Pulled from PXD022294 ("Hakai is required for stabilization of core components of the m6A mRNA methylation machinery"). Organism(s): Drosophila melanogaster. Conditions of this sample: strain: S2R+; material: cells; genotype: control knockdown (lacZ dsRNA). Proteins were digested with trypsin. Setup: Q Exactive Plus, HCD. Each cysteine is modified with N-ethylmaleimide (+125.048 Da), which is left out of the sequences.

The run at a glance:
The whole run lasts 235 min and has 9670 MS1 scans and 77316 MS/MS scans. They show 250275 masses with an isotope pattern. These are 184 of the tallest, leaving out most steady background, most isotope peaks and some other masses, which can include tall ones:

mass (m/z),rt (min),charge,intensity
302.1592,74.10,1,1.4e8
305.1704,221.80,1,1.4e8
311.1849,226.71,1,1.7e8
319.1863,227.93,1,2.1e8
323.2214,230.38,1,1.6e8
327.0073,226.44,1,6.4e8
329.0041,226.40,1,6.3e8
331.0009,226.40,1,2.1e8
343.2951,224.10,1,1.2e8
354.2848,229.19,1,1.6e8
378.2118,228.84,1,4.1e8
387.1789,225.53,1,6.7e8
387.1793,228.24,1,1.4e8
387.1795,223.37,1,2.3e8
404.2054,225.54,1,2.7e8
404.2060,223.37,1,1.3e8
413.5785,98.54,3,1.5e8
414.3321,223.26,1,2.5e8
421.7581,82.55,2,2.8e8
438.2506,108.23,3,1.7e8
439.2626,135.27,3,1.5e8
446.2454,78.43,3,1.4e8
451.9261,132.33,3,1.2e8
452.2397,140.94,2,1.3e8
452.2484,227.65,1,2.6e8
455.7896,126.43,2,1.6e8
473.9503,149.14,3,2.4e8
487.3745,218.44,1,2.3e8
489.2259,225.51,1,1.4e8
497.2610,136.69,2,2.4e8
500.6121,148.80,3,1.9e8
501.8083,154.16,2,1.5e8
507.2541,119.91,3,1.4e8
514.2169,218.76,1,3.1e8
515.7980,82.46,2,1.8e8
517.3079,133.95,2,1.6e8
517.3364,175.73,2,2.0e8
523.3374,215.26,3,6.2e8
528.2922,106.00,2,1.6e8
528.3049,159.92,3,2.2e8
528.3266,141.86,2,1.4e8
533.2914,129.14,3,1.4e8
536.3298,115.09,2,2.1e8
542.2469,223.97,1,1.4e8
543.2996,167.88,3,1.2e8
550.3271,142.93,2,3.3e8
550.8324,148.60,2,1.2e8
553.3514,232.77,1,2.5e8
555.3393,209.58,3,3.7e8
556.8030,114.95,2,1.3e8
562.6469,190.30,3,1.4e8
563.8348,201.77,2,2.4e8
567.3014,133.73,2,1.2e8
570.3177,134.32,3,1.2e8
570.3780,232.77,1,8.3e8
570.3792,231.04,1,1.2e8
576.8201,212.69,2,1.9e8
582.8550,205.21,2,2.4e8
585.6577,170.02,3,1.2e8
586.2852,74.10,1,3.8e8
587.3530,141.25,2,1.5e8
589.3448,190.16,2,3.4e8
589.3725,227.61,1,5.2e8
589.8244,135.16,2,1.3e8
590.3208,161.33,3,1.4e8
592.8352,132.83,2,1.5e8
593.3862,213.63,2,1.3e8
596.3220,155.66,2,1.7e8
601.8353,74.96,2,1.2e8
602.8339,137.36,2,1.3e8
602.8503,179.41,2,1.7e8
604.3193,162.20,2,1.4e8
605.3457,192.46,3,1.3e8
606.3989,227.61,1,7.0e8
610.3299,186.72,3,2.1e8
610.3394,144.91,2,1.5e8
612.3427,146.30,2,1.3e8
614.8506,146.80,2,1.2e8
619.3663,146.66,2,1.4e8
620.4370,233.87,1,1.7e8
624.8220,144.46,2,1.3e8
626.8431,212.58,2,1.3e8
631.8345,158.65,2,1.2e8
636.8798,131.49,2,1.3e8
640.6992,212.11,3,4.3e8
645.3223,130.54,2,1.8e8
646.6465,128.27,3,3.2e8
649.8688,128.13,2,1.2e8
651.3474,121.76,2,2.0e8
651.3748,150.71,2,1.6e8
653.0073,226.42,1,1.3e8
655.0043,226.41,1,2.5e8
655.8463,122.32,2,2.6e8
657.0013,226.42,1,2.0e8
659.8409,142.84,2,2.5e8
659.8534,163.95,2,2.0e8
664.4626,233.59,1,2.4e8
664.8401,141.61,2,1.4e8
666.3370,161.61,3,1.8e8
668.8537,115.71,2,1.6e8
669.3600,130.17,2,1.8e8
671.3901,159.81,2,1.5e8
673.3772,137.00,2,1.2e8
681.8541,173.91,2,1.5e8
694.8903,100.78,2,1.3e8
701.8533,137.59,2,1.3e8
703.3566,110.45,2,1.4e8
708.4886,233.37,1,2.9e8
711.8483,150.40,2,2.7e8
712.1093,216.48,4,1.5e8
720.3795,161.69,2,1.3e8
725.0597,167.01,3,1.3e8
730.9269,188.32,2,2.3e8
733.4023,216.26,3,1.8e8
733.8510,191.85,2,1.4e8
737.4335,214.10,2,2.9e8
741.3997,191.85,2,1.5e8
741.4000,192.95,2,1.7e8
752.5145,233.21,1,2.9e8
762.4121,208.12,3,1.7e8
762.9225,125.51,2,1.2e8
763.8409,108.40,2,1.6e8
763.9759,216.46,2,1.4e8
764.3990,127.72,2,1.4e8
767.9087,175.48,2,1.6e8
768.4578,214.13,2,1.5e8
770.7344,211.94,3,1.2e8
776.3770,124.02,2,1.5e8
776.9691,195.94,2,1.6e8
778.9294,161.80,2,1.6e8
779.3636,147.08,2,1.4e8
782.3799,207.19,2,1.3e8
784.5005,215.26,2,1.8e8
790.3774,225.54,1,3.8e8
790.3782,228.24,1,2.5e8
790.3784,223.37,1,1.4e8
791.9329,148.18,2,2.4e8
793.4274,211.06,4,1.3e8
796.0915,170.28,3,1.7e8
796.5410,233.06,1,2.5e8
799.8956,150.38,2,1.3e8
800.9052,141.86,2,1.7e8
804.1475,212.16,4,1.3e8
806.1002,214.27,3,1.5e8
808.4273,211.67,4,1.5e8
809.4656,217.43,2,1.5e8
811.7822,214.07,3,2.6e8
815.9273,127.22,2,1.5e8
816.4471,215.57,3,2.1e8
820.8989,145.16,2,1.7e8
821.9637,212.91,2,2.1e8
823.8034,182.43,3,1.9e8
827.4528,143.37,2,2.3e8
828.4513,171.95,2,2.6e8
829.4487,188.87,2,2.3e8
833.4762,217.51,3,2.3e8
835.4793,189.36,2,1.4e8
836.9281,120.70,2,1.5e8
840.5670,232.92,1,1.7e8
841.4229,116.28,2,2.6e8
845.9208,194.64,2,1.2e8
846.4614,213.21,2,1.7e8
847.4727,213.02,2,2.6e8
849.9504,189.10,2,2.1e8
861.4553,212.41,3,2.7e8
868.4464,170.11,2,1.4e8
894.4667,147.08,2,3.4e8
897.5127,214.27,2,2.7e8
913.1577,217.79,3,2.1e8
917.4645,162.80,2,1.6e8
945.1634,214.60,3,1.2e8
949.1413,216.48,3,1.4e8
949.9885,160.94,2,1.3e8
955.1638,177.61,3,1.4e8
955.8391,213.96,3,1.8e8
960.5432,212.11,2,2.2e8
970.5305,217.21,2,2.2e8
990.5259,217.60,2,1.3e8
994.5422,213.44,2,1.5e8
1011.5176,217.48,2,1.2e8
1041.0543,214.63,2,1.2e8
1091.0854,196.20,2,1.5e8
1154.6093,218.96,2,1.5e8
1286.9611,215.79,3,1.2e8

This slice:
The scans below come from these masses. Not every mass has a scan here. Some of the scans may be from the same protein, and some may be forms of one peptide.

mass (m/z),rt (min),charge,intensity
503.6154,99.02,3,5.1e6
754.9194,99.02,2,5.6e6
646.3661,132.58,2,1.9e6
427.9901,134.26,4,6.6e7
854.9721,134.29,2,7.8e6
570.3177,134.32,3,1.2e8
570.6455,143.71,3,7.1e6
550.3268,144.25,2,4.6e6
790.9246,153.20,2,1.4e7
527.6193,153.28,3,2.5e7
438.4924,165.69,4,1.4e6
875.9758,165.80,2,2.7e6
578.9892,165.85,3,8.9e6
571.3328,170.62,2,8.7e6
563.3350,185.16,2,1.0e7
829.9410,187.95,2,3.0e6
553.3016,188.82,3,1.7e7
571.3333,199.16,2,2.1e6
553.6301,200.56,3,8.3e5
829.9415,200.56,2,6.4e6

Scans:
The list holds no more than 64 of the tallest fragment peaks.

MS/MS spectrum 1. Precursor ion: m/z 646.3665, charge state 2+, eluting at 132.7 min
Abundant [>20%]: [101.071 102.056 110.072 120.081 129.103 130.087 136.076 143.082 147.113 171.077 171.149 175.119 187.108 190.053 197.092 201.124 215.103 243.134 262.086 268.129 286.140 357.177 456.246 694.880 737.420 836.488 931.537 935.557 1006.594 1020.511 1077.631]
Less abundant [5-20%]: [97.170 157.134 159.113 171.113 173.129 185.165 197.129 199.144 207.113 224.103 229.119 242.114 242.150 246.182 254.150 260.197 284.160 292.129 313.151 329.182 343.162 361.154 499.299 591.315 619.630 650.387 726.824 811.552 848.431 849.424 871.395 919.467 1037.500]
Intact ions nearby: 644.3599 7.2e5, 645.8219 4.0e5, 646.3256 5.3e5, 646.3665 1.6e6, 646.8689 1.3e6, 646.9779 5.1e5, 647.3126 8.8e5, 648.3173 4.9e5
Assigned peaks:
101.071 immonium Q
129.103 y1-H2O
130.087 y1-NH3
136.076 immonium Y
143.082 int AA
147.113 y1
171.113 int AV
171.149 int VV-CO
187.108 a2
197.092 b2-H2O
199.144 int VV
215.103 b2
242.150 int QL
246.182 y2
268.129 b3-H2O
286.140 b3
292.129 int YQ
329.182 a4
357.177 b4
456.246 b5
650.387 y5
737.420 y6
836.488 y7
935.557 y8
1006.594 y9
1077.631 y10
Call: [Delta:H(2)C(2)]-TSAAVVSYQLVK
How sure: 85%

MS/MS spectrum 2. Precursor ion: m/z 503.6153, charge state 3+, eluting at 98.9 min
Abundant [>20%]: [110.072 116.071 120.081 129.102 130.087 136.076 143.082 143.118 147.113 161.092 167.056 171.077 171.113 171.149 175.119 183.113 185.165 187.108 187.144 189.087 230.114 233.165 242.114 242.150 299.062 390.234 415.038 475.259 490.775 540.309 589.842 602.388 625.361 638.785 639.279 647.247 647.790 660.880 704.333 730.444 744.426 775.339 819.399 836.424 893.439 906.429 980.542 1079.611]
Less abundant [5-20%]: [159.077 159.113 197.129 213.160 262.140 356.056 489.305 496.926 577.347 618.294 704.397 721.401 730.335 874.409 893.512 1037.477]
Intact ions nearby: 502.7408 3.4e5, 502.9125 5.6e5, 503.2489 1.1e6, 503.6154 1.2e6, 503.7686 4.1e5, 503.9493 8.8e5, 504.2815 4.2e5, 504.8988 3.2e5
Assigned peaks:
129.102 y1-H2O
130.087 y1-NH3
136.076 immonium Y
147.113 y1
161.092 a2
171.077 b2-H2O
187.108 y3-NH3²⁺
189.087 b2
230.114 int SAA
242.114 b3-H2O
242.150 int AAV
262.140 y2
390.234 y3
489.305 y4
490.775 y8²⁺
540.309 y9²⁺
589.842 y10²⁺
602.388 y5
625.361 y11²⁺
660.880 y12²⁺
704.397 y13²⁺
730.444 y6
893.512 y7
980.542 y8
1079.611 y9
Call: TSAAVVSYQLVKDK
How sure: 99%

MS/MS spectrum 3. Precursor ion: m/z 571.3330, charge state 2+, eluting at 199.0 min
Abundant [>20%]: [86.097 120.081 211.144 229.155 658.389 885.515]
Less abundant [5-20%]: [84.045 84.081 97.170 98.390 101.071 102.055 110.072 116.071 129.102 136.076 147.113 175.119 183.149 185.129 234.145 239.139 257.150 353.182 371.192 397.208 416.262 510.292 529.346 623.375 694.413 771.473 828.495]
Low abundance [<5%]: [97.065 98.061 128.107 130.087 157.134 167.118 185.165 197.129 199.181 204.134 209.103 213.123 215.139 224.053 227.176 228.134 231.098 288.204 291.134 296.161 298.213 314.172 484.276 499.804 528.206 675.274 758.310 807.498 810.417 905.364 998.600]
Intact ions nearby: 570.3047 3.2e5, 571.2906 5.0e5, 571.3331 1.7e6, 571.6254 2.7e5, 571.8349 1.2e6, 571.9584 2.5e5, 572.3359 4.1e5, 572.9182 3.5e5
Assigned peaks:
84.045 immonium E-H2O
86.097 immonium L/I
101.071 immonium Q
102.055 immonium E
116.071 a1
175.119 y1
228.134 int LGG
229.155 a2
239.139 b2-H2O
257.150 b2
288.204 y2
296.161 b3-H2O
314.172 b3
353.182 b4-H2O
371.192 b4
416.262 y3
484.276 b5
499.804 y9²⁺
529.346 y4
658.389 y5
771.473 y6
828.495 y7
885.515 y8
998.600 y9
Call: [Acetyl]-TLGGLEIQLR
How sure: 80%

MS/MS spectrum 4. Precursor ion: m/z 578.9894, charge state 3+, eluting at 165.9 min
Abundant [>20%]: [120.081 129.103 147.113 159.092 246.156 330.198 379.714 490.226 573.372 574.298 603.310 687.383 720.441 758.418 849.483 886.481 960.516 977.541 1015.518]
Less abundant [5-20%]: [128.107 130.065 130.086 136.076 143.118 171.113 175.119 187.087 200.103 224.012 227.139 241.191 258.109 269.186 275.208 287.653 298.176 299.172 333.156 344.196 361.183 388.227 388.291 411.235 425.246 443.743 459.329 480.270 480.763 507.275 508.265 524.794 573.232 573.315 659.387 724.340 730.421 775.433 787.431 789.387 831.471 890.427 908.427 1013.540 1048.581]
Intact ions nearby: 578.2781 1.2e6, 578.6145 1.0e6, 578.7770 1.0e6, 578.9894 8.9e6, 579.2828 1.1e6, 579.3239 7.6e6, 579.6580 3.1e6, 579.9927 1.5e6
Assigned peaks:
120.081 immonium F
129.103 y1-H2O
130.086 y1-NH3
136.076 immonium Y
147.113 y1
200.103 int AQ
258.109 int QE
275.208 y2
287.653 b4²⁺
299.172 int NAL
333.156 int FNA
344.196 b5²⁺
379.714 b6²⁺
388.291 y3
411.235 b3
425.246 y7²⁺
443.743 b7²⁺
459.329 y4
480.270 y8-H2O²⁺
480.763 y8-NH3²⁺
508.265 b8²⁺
524.794 y9²⁺
573.315 precursor-NH3³⁺
573.372 y5
574.298 b4
659.387 a5
687.383 b5
720.441 y6
730.421 a6
758.418 b6
831.471 y7-H2O
849.483 y7
886.481 b7
960.516 y8-NH3
977.541 y8
1015.518 b8
1048.581 y9
Call: [Delta:H(2)C(2)]-LRDYLAQEFNALKK
How sure: 80%

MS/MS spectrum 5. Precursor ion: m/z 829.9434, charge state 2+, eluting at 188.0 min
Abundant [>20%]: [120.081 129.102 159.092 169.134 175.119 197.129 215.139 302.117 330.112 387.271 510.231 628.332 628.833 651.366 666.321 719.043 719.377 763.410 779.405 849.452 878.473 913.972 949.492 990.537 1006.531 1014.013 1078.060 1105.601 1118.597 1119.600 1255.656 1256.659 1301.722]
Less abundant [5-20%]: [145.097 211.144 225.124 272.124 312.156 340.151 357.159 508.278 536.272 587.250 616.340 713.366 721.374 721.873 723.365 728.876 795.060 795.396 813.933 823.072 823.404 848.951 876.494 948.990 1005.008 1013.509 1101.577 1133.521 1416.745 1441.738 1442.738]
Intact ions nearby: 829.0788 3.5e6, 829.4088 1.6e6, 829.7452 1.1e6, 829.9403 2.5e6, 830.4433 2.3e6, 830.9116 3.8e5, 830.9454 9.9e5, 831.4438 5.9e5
Assigned peaks:
175.119 y1
215.139 a2
225.124 b2-H2O
312.156 int N[Deamidated]PV
340.151 b3-H2O
510.231 y4
536.272 b5-H2O
651.366 y12²⁺
666.321 y6
779.405 y7
878.473 y8
1006.531 y9
1105.601 y10
1301.722 y12
1416.745 y13
Call: EIN[Deamidated]PVVQVLGVGYDR
How sure: 99%

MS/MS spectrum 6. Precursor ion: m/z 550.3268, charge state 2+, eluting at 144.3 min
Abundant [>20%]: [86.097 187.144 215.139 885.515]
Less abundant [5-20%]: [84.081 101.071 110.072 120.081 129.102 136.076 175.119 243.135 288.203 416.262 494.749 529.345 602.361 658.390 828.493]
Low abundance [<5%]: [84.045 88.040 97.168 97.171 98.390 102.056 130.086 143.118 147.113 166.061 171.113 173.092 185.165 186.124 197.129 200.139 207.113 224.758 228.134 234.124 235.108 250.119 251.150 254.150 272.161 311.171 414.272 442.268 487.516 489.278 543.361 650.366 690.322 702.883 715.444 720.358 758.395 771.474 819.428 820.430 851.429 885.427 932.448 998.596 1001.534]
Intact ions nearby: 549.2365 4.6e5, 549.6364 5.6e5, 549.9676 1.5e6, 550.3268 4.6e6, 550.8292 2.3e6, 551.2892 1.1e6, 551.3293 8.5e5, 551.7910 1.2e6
Assigned peaks:
84.045 immonium E-H2O
86.097 immonium L/I
101.071 immonium Q
102.056 immonium E
143.118 int LG-CO
171.113 int LG
175.119 y1
187.144 a2
197.129 b2-H2O
215.139 b2
228.134 int LGG
254.150 b3-H2O
272.161 b3
288.203 y2
311.171 b4-H2O
414.272 a5
416.262 y3
442.268 b5
529.345 y4
658.390 y5
771.474 y6
828.493 y7
885.515 y8
998.596 y9
Call: TLGGLEIQLR
How sure: 99%
Probable second peptide in the scan: LEAGKFDNGLLNSIR [z=3] - b2 243.135, y4 489.278, y5 602.361, y6 715.444, b9 932.448, y9 1001.534

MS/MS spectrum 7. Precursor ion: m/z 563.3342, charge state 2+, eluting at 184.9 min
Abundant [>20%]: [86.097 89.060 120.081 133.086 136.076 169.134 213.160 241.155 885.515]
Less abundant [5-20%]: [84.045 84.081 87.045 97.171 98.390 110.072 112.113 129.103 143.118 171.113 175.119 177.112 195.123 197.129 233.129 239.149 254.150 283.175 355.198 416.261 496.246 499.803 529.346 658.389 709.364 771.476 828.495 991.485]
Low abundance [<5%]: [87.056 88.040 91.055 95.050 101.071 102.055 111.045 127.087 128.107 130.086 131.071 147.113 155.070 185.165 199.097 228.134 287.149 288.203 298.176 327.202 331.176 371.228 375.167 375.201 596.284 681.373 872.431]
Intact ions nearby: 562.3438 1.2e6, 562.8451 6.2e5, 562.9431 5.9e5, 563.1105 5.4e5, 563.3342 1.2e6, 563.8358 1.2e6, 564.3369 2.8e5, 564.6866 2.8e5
Relative to scan 6, the neutral mass is about 26.01 Da heavier. Recurring here: that scan's y1, y2, y3, y4, y5, y6, y7 and y8. Shifted by that mass: scan 6's b2 to 241.155, b3 to 298.176.
Assigned peaks:
84.045 immonium E-H2O
86.097 immonium L/I
101.071 immonium Q
102.055 immonium E
143.118 int LG-CO
171.113 int LG
175.119 y1
213.160 a2
228.134 int LGG
241.155 b2
288.203 y2
298.176 b3
327.202 a4
355.198 b4
416.261 y3
499.803 y9²⁺
529.346 y4
658.389 y5
771.476 y6
828.495 y7
885.515 y8
Call: [Delta:H(2)C(2)]-TLGGLEIQLR
How sure: 80%

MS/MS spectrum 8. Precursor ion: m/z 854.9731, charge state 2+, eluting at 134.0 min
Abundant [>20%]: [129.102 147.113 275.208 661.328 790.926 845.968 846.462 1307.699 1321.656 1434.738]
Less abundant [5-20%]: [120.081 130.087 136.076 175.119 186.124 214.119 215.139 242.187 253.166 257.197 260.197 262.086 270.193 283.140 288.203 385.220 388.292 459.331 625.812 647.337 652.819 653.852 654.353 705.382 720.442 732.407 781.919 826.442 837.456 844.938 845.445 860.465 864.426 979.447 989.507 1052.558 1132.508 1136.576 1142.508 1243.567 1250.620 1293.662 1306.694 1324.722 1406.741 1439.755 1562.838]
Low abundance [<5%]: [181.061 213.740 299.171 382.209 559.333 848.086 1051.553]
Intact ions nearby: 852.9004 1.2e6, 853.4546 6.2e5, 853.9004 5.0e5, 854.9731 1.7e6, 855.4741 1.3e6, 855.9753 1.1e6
Assigned peaks:
120.081 immonium F
129.102 y1-H2O
130.087 y1-NH3
136.076 immonium Y
147.113 y1
242.187 int LK
253.166 b2-NH3
257.197 y2-H2O
270.193 b2
275.208 y2
299.171 int NAL
385.220 b3
388.292 y3
459.331 y4
625.812 b10²⁺
652.819 b11-NH3²⁺
654.353 y11-NH3²⁺
661.328 b11²⁺
720.442 y6
732.407 b6
781.919 b13²⁺
845.968 precursor-H2O²⁺
846.462 precursor-NH3²⁺
860.465 b7
989.507 b8
1136.576 b9
1250.620 b10
1293.662 a11
1307.699 y11-NH3
1321.656 b11
1324.722 y11
1406.741 a12
1434.738 b12
1439.755 y12
1562.838 b13
Call: LRDYLAQEFNALKK
How sure: 99%

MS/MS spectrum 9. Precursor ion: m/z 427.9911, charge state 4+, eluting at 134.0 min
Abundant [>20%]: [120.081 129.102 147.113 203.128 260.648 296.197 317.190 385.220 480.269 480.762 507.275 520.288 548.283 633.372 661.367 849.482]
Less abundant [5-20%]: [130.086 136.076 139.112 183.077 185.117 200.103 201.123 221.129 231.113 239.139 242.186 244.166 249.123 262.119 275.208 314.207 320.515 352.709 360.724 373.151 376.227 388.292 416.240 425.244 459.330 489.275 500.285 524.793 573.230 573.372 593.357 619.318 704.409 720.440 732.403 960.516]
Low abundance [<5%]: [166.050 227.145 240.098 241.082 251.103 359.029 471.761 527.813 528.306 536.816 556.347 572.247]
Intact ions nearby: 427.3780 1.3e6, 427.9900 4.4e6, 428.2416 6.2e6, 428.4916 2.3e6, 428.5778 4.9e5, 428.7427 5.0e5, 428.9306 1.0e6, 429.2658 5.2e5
The same neutral mass as scan 8, in a different charge state and at about the same time. Recurring here: scan 8's b3, b6, y1, y2, y3, y4 and y6.
Assigned peaks:
120.081 immonium F
129.102 y1-H2O
130.086 y1-NH3
136.076 immonium Y
147.113 y1
200.103 int AQ
242.186 int LK
262.119 int FN
275.208 y2
360.724 y6²⁺
385.220 b3
388.292 y3
416.240 y7-H2O²⁺
425.244 y7²⁺
459.330 y4
480.269 y8-H2O²⁺
480.762 y8-NH3²⁺
489.275 y8²⁺
520.288 a4
524.793 y9²⁺
548.283 b4
556.347 y5-NH3
573.372 y5
633.372 a5
661.367 b5
704.409 a6
720.440 y6
732.403 b6
849.482 y7
960.516 y8-NH3
Call: LRDYLAQEFNALKK
How sure: 99%

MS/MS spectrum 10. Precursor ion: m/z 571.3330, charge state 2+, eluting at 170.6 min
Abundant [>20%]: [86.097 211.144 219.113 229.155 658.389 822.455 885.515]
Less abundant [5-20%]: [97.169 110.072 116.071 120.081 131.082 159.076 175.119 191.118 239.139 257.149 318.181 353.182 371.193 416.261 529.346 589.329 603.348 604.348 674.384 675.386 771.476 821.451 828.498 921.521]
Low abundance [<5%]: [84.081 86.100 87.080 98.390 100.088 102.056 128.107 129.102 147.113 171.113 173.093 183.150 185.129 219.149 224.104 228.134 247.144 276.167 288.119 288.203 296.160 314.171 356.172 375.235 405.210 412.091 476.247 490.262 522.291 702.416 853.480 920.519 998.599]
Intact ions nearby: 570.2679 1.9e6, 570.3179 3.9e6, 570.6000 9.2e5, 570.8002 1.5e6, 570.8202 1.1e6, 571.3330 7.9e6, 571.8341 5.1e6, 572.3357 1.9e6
Against scan 6, the neutral mass is about 42.01 Da heavier. The peaks in common include scan 6's y2, y3, y4, y5, y6, y7, y8 and y9. Moved by the same mass: that scan's b2 to 257.149, b3 to 314.171.
Assigned peaks:
86.097 immonium L/I
102.056 immonium E
116.071 a1
171.113 int LG
175.119 y1
228.134 int LGG
229.155 a2
239.139 b2-H2O
257.149 b2
288.203 y2
296.160 b3-H2O
314.171 b3
353.182 b4-H2O
371.193 b4
416.261 y3
529.346 y4
658.389 y5
771.476 y6
828.498 y7
885.515 y8
998.599 y9
Call: [Acetyl]-TLGGLEIQLR
How sure: 85%

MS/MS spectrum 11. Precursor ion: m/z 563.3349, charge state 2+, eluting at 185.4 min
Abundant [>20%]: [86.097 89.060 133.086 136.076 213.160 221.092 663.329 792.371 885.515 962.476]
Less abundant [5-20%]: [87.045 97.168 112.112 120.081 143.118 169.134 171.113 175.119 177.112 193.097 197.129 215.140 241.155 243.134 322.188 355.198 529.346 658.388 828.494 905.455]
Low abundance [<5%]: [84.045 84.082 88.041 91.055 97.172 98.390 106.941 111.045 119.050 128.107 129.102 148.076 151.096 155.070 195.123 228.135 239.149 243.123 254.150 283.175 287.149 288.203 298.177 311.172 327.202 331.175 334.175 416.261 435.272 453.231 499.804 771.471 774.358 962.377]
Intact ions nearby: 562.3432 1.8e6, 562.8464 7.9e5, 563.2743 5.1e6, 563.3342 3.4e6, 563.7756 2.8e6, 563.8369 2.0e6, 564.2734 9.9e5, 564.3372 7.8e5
Relative to scan 6, the neutral mass is about 26.02 Da heavier. The peaks in common include that scan's y1, y2, y3, y4, y5, y6, y7 and y8. Moved by the same mass: that scan's b2 to 241.155, b3 to 298.177.
Assigned peaks:
84.045 immonium E-H2O
86.097 immonium L/I
175.119 y1
213.160 a2
228.135 int LGG
241.155 b2
288.203 y2
298.177 b3
327.202 a4
355.198 b4
416.261 y3
499.804 y9²⁺
529.346 y4
658.388 y5
771.471 y6
828.494 y7
885.515 y8
Call: [Delta:H(2)C(2)]-TLGGLEIQLR
How sure: 80%

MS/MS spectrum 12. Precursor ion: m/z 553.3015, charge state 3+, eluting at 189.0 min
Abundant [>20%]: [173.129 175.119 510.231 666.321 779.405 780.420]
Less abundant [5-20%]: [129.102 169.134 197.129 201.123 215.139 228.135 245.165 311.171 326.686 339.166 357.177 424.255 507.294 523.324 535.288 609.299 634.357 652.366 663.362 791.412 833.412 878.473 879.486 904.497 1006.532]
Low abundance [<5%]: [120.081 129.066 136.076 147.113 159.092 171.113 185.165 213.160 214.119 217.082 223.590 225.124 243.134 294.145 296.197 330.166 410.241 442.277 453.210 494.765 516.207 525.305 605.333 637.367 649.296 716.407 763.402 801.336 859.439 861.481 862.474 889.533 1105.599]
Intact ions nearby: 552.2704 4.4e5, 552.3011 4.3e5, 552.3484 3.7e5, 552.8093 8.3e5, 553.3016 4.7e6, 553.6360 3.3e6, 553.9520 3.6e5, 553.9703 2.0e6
Relative to scan 5, this peptide measures about 0.99 Da lighter. Recurring here: scan 5's y1, y4, y6, y7, y8, y9 and y10.
Assigned peaks:
136.076 immonium Y
169.134 int PV-CO
171.113 int LG
175.119 y1
185.165 int VL-CO
197.129 int PV
213.160 int VL
214.119 int GVG
215.139 a2
225.124 b2-H2O
228.135 int IN
243.134 b2
296.197 int PVV
311.171 int NPV
339.166 b3-H2O
357.177 b3
410.241 int NPVV
424.255 int INPV
453.210 y3
494.765 y9-H2O²⁺
510.231 y4
523.324 int PVVQV
535.288 b5-H2O
609.299 y5
634.357 b6-H2O
649.296 y6-NH3
652.366 b6
666.321 y6
763.402 b7-NH3
779.405 y7
780.420 b7
861.481 b8-H2O
862.474 b8-NH3
878.473 y8
879.486 b8
1006.532 y9
1105.599 y10
Call: EINPVVQVLGVGYDR
How sure: 99%

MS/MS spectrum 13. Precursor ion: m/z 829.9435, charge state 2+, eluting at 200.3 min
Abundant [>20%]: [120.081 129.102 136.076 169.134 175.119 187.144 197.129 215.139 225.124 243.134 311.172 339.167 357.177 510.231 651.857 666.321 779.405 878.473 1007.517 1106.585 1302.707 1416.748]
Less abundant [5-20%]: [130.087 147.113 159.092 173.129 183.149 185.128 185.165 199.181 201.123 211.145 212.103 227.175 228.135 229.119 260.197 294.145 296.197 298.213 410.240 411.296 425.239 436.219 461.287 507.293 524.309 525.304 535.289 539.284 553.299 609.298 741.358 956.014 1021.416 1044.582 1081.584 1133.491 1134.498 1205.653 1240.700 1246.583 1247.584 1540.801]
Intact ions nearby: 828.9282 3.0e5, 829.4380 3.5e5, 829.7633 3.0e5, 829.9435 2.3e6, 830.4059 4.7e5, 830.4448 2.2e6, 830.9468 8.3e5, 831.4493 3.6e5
Same precursor as scan 5, but 12 min later. A modification may sit on another residue here, which would move the fragments between the two sites. Recurring here: scan 5's y1, y4, y6, y7, y8 and y13.
Assigned peaks:
136.076 immonium Y
169.134 int PV-CO
175.119 y1
197.129 int PV
201.123 int VQ[Deamidated]-CO
212.103 int NP
215.139 a2
225.124 b2-H2O
228.135 int IN
229.119 int VQ[Deamidated]
243.134 b2
296.197 int PVV
311.172 int NPV
339.167 b3-H2O
357.177 b3
410.240 int NPVV
425.239 int PVVQ[Deamidated]
436.219 b4-H2O
510.231 y4
524.309 int PVVQ[Deamidated]V
525.304 a5
535.289 b5-H2O
553.299 b5
609.298 y5
651.857 y12²⁺
666.321 y6
779.405 y7
878.473 y8
1007.517 y9
1106.585 y10
1205.653 y11
1302.707 y12
1416.748 y13
Call: EINPVVQ[Deamidated]VLGVGYDR
How sure: 99%

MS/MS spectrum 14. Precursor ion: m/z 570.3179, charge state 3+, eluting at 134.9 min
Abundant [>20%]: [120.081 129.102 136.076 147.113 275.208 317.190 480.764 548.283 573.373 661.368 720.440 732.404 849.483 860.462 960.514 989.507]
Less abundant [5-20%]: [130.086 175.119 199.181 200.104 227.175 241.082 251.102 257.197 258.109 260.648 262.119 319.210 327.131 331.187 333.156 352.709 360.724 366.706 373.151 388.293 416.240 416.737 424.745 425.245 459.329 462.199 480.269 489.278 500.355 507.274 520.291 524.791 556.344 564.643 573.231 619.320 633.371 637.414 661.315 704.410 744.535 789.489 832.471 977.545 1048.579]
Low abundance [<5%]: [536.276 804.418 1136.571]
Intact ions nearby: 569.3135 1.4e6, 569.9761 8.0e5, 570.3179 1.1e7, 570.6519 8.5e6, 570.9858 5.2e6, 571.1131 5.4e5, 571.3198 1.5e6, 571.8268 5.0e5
Same neutral mass as scan 8, in a different charge state. Recurring here: that scan's b7, b8, b9, y1, y2, y3, y4 and y6.
Assigned peaks:
120.081 immonium F
129.102 y1-H2O
130.086 y1-NH3
136.076 immonium Y
147.113 y1
200.104 int AQ
257.197 y2-H2O
258.109 int QE
262.119 int FN
275.208 y2
331.187 b5²⁺
333.156 int FNA
360.724 y6²⁺
366.706 b6²⁺
388.293 y3
416.240 y7-H2O²⁺
425.245 y7²⁺
459.329 y4
462.199 int EFNA
480.269 y8-H2O²⁺
480.764 y8-NH3²⁺
489.278 y8²⁺
520.291 a4
524.791 y9²⁺
548.283 b4
556.344 y5-NH3
564.643 precursor-NH3³⁺
573.373 y5
633.371 a5
661.368 b5
704.410 a6
720.440 y6
732.404 b6
832.471 a7
849.483 y7
860.462 b7
960.514 y8-NH3
977.545 y8
989.507 b8
1048.579 y9
1136.571 b9
Call: LRDYLAQEFNALKK
How sure: 99%

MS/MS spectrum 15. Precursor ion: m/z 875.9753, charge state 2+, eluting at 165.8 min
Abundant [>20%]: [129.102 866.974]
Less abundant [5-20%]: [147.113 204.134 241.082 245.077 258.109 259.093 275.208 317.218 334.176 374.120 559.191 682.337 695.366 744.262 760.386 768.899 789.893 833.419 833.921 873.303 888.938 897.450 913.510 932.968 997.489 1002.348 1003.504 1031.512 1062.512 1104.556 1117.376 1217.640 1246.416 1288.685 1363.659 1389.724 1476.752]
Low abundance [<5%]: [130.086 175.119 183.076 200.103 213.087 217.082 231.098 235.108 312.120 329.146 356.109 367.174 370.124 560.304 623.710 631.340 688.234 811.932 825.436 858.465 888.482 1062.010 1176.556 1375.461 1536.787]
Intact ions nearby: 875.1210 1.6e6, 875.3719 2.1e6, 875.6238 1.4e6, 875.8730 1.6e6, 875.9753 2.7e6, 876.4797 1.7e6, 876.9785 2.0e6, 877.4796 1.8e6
Assigned peaks: nothing assigned
Call: unassigned

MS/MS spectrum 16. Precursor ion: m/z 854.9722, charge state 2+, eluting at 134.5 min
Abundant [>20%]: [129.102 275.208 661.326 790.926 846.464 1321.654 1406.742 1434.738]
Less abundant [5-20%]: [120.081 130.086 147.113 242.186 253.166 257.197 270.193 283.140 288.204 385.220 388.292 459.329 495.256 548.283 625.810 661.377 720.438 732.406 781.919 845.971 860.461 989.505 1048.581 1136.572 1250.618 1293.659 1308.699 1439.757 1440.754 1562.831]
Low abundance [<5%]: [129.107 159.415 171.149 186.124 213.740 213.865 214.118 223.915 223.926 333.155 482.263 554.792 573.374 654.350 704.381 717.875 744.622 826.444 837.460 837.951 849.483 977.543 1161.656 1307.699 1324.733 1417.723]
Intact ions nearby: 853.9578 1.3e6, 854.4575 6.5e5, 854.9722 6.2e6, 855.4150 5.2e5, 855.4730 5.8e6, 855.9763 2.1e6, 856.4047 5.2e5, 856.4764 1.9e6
The same precursor as scan 8 and at about the same time. The peaks in common include that scan's b13²⁺, y1, y2, y3, y4, y6, y11 and y12.
Assigned peaks:
120.081 immonium F
129.102 y1-H2O
130.086 y1-NH3
147.113 y1
242.186 int LK
253.166 b2-NH3
257.197 y2-H2O
270.193 b2
275.208 y2
333.155 int FNA
385.220 b3
388.292 y3
459.329 y4
495.256 b8²⁺
548.283 b4
573.374 y5
625.810 b10²⁺
654.350 y11-NH3²⁺
661.326 b11²⁺
717.875 b12²⁺
720.438 y6
732.406 b6
781.919 b13²⁺
845.971 precursor-H2O²⁺
846.464 precursor-NH3²⁺
849.483 y7
860.461 b7
977.543 y8
989.505 b8
1048.581 y9
1136.572 b9
1161.656 y10
1250.618 b10
1293.659 a11
1307.699 y11-NH3
1321.654 b11
1324.733 y11
1406.742 a12
1417.723 b12-NH3
1434.738 b12
1439.757 y12
1440.754 y12+i
1562.831 b13
Call: LRDYLAQEFNALKK
How sure: 99%

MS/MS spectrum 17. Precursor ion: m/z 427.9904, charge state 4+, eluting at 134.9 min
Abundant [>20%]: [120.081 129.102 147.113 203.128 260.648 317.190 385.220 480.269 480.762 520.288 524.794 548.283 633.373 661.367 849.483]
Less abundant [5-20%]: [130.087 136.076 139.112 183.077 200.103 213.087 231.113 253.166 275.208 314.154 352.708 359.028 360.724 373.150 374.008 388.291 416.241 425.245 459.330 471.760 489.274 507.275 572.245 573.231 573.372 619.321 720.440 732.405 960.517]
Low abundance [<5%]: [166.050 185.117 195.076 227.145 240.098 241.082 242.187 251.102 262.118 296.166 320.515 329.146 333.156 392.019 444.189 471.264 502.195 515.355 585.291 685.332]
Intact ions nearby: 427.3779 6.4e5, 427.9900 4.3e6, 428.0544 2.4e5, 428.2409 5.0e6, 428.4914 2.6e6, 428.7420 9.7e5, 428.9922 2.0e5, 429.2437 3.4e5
The same neutral mass as scan 14, at another charge and at about the same time. The peaks in common include that scan's y4, y5, y6, y6²⁺, y7, y7²⁺, y8²⁺ and y9²⁺.
Assigned peaks:
120.081 immonium F
129.102 y1-H2O
130.087 y1-NH3
136.076 immonium Y
147.113 y1
200.103 int AQ
242.187 int LK
253.166 b2-NH3
262.118 int FN
275.208 y2
329.146 int AQE
333.156 int FNA
360.724 y6²⁺
385.220 b3
388.291 y3
416.241 y7-H2O²⁺
425.245 y7²⁺
459.330 y4
480.269 y8-H2O²⁺
480.762 y8-NH3²⁺
489.274 y8²⁺
520.288 a4
524.794 y9²⁺
548.283 b4
573.372 y5
633.373 a5
661.367 b5
720.440 y6
732.405 b6
849.483 y7
960.517 y8-NH3
Call: LRDYLAQEFNALKK
How sure: 99%

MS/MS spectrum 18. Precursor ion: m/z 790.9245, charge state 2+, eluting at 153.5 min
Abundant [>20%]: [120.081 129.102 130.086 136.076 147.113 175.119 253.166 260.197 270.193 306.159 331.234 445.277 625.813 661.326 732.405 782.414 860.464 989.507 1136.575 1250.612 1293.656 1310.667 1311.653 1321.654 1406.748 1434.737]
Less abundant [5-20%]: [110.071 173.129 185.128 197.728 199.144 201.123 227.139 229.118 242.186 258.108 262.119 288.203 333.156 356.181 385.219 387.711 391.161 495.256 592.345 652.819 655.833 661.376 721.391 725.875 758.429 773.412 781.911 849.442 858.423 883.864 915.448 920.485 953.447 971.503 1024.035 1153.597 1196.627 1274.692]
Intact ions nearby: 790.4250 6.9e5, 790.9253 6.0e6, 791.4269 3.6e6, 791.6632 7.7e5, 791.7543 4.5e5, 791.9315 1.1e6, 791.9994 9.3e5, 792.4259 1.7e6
Compared with scan 16, the neutral mass is about 128.10 Da lighter. Recurring here: that scan's b8²⁺, b9, b10, b10²⁺, b11, b11²⁺, b12 and y1. Shifted by that mass: that scan's y3 to 260.197 (y2 here), y4 to 331.234 (y3 here), y5 to 445.277 (y4 here), y6 to 592.345 (y5 here), y7 to 721.391 (y6 here).
Assigned peaks:
120.081 immonium F
129.102 y1-H2O
130.086 y1-NH3
136.076 immonium Y
147.113 y1
185.128 int LA
242.186 y2-H2O
253.166 b2-NH3
258.108 int QE
260.197 y2
262.119 int FN
270.193 b2
331.234 y3
333.156 int FNA
385.219 b3
391.161 int EFN
445.277 y4
495.256 b8²⁺
592.345 y5
625.813 b10²⁺
652.819 b11-NH3²⁺
661.326 b11²⁺
721.391 y6
725.875 y12-NH3²⁺
732.405 b6
782.414 precursor-NH3²⁺
849.442 y7
860.464 b7
920.485 y8
971.503 b8-H2O
989.507 b8
1136.575 b9
1196.627 y10
1250.612 b10
1293.656 y11-H2O
1311.653 y11
1321.654 b11
1406.748 a12
1434.737 b12
Call: LRDYLAQEFNALK
How sure: 99%

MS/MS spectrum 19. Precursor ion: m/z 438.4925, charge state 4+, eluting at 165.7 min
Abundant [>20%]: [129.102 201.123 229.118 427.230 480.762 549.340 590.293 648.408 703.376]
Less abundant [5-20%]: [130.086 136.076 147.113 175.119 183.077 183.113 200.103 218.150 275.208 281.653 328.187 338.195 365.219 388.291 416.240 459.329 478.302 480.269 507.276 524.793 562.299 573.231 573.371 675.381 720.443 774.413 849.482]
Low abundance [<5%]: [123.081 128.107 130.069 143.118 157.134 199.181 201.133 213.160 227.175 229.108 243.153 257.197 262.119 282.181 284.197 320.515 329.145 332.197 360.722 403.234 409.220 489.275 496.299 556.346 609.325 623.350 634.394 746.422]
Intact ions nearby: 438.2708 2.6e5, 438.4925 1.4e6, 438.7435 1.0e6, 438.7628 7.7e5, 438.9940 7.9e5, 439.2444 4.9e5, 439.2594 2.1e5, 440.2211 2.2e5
Compared with scan 9, this peptide measures about 42.01 Da heavier. Shared peaks include that scan's y3, y4, y5, y6, y6²⁺, y7, y8²⁺ and y9²⁺. Shifted by that mass: that scan's b3 to 427.230, b4 to 590.293, b5 to 703.376, b6 to 774.413.
Assigned peaks:
128.107 a1
129.102 y1-H2O
130.086 y1-NH3
136.076 immonium Y
147.113 y1
257.197 y2-H2O
275.208 y2
329.145 int AQE
360.722 y6²⁺
388.291 y3
409.220 b3-H2O
416.240 y7-H2O²⁺
427.230 b3
459.329 y4
480.269 y8-H2O²⁺
480.762 y8-NH3²⁺
489.275 y8²⁺
524.793 y9²⁺
556.346 y5-NH3
562.299 a4
573.371 y5
590.293 b4
675.381 a5
703.376 b5
720.443 y6
746.422 a6
774.413 b6
849.482 y7
Call: [Acetyl]-LRDYLAQEFNALKK
How sure: 85%

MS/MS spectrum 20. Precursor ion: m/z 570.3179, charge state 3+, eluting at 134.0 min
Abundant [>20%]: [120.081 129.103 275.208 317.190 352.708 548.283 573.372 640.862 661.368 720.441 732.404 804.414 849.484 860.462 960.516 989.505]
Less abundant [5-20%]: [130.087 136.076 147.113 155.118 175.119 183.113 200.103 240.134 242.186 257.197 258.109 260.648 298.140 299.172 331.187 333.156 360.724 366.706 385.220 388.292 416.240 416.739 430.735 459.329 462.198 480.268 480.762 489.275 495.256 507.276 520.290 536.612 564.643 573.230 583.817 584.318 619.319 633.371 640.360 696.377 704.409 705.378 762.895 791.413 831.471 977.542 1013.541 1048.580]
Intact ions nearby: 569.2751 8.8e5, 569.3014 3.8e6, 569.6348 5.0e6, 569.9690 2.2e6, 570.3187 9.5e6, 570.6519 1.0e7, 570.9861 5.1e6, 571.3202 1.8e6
Same precursor as scan 14. Shared peaks include scan 14's y4, y5, y6, y6²⁺, y7, y8, y8²⁺ and y9.
Assigned peaks:
120.081 immonium F
129.103 y1-H2O
130.087 y1-NH3
136.076 immonium Y
147.113 y1
200.103 int AQ
242.186 int LK
257.197 y2-H2O
258.109 int QE
275.208 y2
299.172 int NAL
331.187 b5²⁺
333.156 int FNA
360.724 y6²⁺
366.706 b6²⁺
385.220 b3
388.292 y3
416.240 y7-H2O²⁺
430.735 b7²⁺
459.329 y4
462.198 int EFNA
480.268 y8-H2O²⁺
480.762 y8-NH3²⁺
489.275 y8²⁺
495.256 b8²⁺
520.290 a4
548.283 b4
564.643 precursor-NH3³⁺
573.372 y5
633.371 a5
661.368 b5
704.409 a6
720.441 y6
732.404 b6
831.471 y7-H2O
849.484 y7
860.462 b7
960.516 y8-NH3
977.542 y8
989.505 b8
1048.580 y9
Call: LRDYLAQEFNALKK
How sure: 99%

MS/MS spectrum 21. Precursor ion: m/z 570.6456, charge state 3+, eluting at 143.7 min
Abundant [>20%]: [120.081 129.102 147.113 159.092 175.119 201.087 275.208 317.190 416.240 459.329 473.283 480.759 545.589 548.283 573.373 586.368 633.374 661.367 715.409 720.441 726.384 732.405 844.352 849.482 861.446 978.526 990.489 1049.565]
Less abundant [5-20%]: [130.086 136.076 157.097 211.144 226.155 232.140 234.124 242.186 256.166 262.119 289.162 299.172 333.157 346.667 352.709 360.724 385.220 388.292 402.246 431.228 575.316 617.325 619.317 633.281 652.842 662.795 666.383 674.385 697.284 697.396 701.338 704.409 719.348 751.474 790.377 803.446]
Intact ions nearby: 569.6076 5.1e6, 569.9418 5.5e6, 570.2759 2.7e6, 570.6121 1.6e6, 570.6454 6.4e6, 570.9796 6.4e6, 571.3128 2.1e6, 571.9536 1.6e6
Relative to scan 9, this peptide measures about 0.98 Da heavier. The peaks in common include scan 9's y1, y2, y3, y4, y5, y6, y6²⁺ and y7.
Assigned peaks:
120.081 immonium F
129.102 y1-H2O
130.086 y1-NH3
136.076 immonium Y
147.113 y1
201.087 int AQ[Deamidated]
234.124 int FN-CO
242.186 int LK
262.119 int FN
275.208 y2
299.172 int NAL
333.157 int FNA
360.724 y6²⁺
385.220 b3
388.292 y3
416.240 y7-H2O²⁺
431.228 b7²⁺
459.329 y4
480.759 y8-H2O²⁺
548.283 b4
573.373 y5
633.374 a5
661.367 b5
704.409 a6
720.441 y6
732.405 b6
849.482 y7
861.446 b7
978.526 y8
990.489 b8
1049.565 y9
Call: LRDYLAQ[Deamidated]EFNALKK
How sure: 99%

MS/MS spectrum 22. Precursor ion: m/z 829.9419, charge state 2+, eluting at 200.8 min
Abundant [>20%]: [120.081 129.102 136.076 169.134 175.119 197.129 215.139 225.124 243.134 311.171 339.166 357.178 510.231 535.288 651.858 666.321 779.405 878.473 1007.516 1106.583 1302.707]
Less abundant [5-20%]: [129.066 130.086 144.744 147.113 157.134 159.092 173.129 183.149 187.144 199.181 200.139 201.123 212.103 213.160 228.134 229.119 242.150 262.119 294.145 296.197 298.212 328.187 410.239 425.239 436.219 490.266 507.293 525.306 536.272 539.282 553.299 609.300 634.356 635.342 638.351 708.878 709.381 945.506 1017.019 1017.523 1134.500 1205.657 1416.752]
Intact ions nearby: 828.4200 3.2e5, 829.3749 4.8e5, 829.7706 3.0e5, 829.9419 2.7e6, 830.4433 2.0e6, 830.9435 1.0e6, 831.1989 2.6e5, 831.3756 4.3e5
The same precursor as scan 5, but 13 min later. A modification may sit on another residue here, which would move the fragments between the two sites. The peaks in common include scan 5's y1, y4, y6, y7, y8 and y13.
Assigned peaks:
136.076 immonium Y
169.134 int PV-CO
175.119 y1
197.129 int PV
200.139 int IN-CO
201.123 int VQ[Deamidated]-CO
212.103 int NP
213.160 int VL
215.139 a2
225.124 b2-H2O
228.134 int IN
229.119 int VQ[Deamidated]
243.134 b2
296.197 int PVV
311.171 int NPV
328.187 int VVQ[Deamidated]
339.166 b3-H2O
357.178 b3
410.239 int NPVV
425.239 int PVVQ[Deamidated]
436.219 b4-H2O
510.231 y4
525.306 a5
535.288 b5-H2O
536.272 b5-NH3
553.299 b5
609.300 y5
634.356 b6-H2O
635.342 b6-NH3
651.858 y12²⁺
666.321 y6
708.878 y13²⁺
709.381 y13²⁺+i
779.405 y7
878.473 y8
1007.516 y9
1106.583 y10
1205.657 y11
1302.707 y12
1416.752 y13
Call: EINPVVQ[Deamidated]VLGVGYDR
How sure: 99%

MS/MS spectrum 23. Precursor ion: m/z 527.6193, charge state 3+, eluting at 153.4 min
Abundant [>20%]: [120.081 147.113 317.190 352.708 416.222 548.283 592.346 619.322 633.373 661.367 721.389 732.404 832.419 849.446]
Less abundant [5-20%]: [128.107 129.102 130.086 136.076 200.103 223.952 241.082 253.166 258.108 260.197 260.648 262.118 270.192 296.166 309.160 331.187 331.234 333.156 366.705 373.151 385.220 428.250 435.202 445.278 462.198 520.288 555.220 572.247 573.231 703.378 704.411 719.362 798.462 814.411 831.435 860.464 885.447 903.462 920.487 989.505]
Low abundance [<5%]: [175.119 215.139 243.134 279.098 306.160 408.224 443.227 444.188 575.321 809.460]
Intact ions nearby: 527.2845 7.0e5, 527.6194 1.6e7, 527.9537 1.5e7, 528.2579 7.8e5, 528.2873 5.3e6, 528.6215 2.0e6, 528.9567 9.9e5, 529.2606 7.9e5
The same neutral mass as scan 18, at another charge and at about the same time. The peaks in common include scan 18's y1, y2, y3, y4, y5, y6, y7 and y8.
Assigned peaks:
120.081 immonium F
129.102 y1-H2O
130.086 y1-NH3
136.076 immonium Y
147.113 y1
200.103 int AQ
253.166 b2-NH3
258.108 int QE
260.197 y2
262.118 int FN
270.192 b2
279.098 int DY
331.187 b5²⁺
331.234 y3
333.156 int FNA
366.705 b6²⁺
385.220 b3
416.222 y7-H2O²⁺
428.250 y4-NH3
435.202 int RDY
445.278 y4
462.198 int EFNA
520.288 a4
548.283 b4
575.321 y5-NH3
592.346 y5
633.373 a5
661.367 b5
703.378 y6-H2O
704.411 a6
721.389 y6
732.404 b6
831.435 y7-H2O
832.419 y7-NH3
849.446 y7
860.464 b7
903.462 y8-NH3
920.487 y8
989.505 b8
Call: LRDYLAQEFNALK
How sure: 99%

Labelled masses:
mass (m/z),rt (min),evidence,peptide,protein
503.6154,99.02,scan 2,TSAAVVSYQLVKDK,Grp170
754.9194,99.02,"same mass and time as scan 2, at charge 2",TSAAVVSYQLVKDK,Grp170
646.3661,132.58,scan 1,[Delta:H(2)C(2)]-TSAAVVSYQLVK,Grp170
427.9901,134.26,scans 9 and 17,LRDYLAQEFNALKK,Grp170
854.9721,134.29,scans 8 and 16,LRDYLAQEFNALKK,Grp170
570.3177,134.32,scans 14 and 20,LRDYLAQEFNALKK,Grp170
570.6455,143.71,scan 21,LRDYLAQ[Deamidated]EFNALKK,Grp170
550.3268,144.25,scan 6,TLGGLEIQLR,Grp170
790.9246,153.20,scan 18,LRDYLAQEFNALK,Grp170
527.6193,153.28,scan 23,LRDYLAQEFNALK,Grp170
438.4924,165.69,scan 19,[Acetyl]-LRDYLAQEFNALKK,Grp170
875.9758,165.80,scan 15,no label,-
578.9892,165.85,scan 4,[Delta:H(2)C(2)]-LRDYLAQEFNALKK (uncertain),"Grp170, if the peptide is right"
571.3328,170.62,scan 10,[Acetyl]-TLGGLEIQLR,Grp170
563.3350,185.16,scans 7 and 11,[Delta:H(2)C(2)]-TLGGLEIQLR (uncertain),"Grp170, if the peptide is right"
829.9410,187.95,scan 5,EIN[Deamidated]PVVQVLGVGYDR,Grp170
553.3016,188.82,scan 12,EINPVVQVLGVGYDR,Grp170
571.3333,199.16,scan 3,[Acetyl]-TLGGLEIQLR (uncertain),"Grp170, if the peptide is right"
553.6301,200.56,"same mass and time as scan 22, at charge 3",EINPVVQ[Deamidated]VLGVGYDR,Grp170
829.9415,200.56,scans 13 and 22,EINPVVQ[Deamidated]VLGVGYDR,Grp170

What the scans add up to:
- Scans 1, 2, 5, 6, 8, 9, 10, 12, 13, 14, 16, 17, 18, 19, 20, 21, 22 and 23: 6 peptides of Hypoxia up-regulated protein 1 (Grp170, O46067). These scans cover residues 225-238 and 242-280 of its 923 residues. Scans 3, 4, 7 and 11 may belong here too.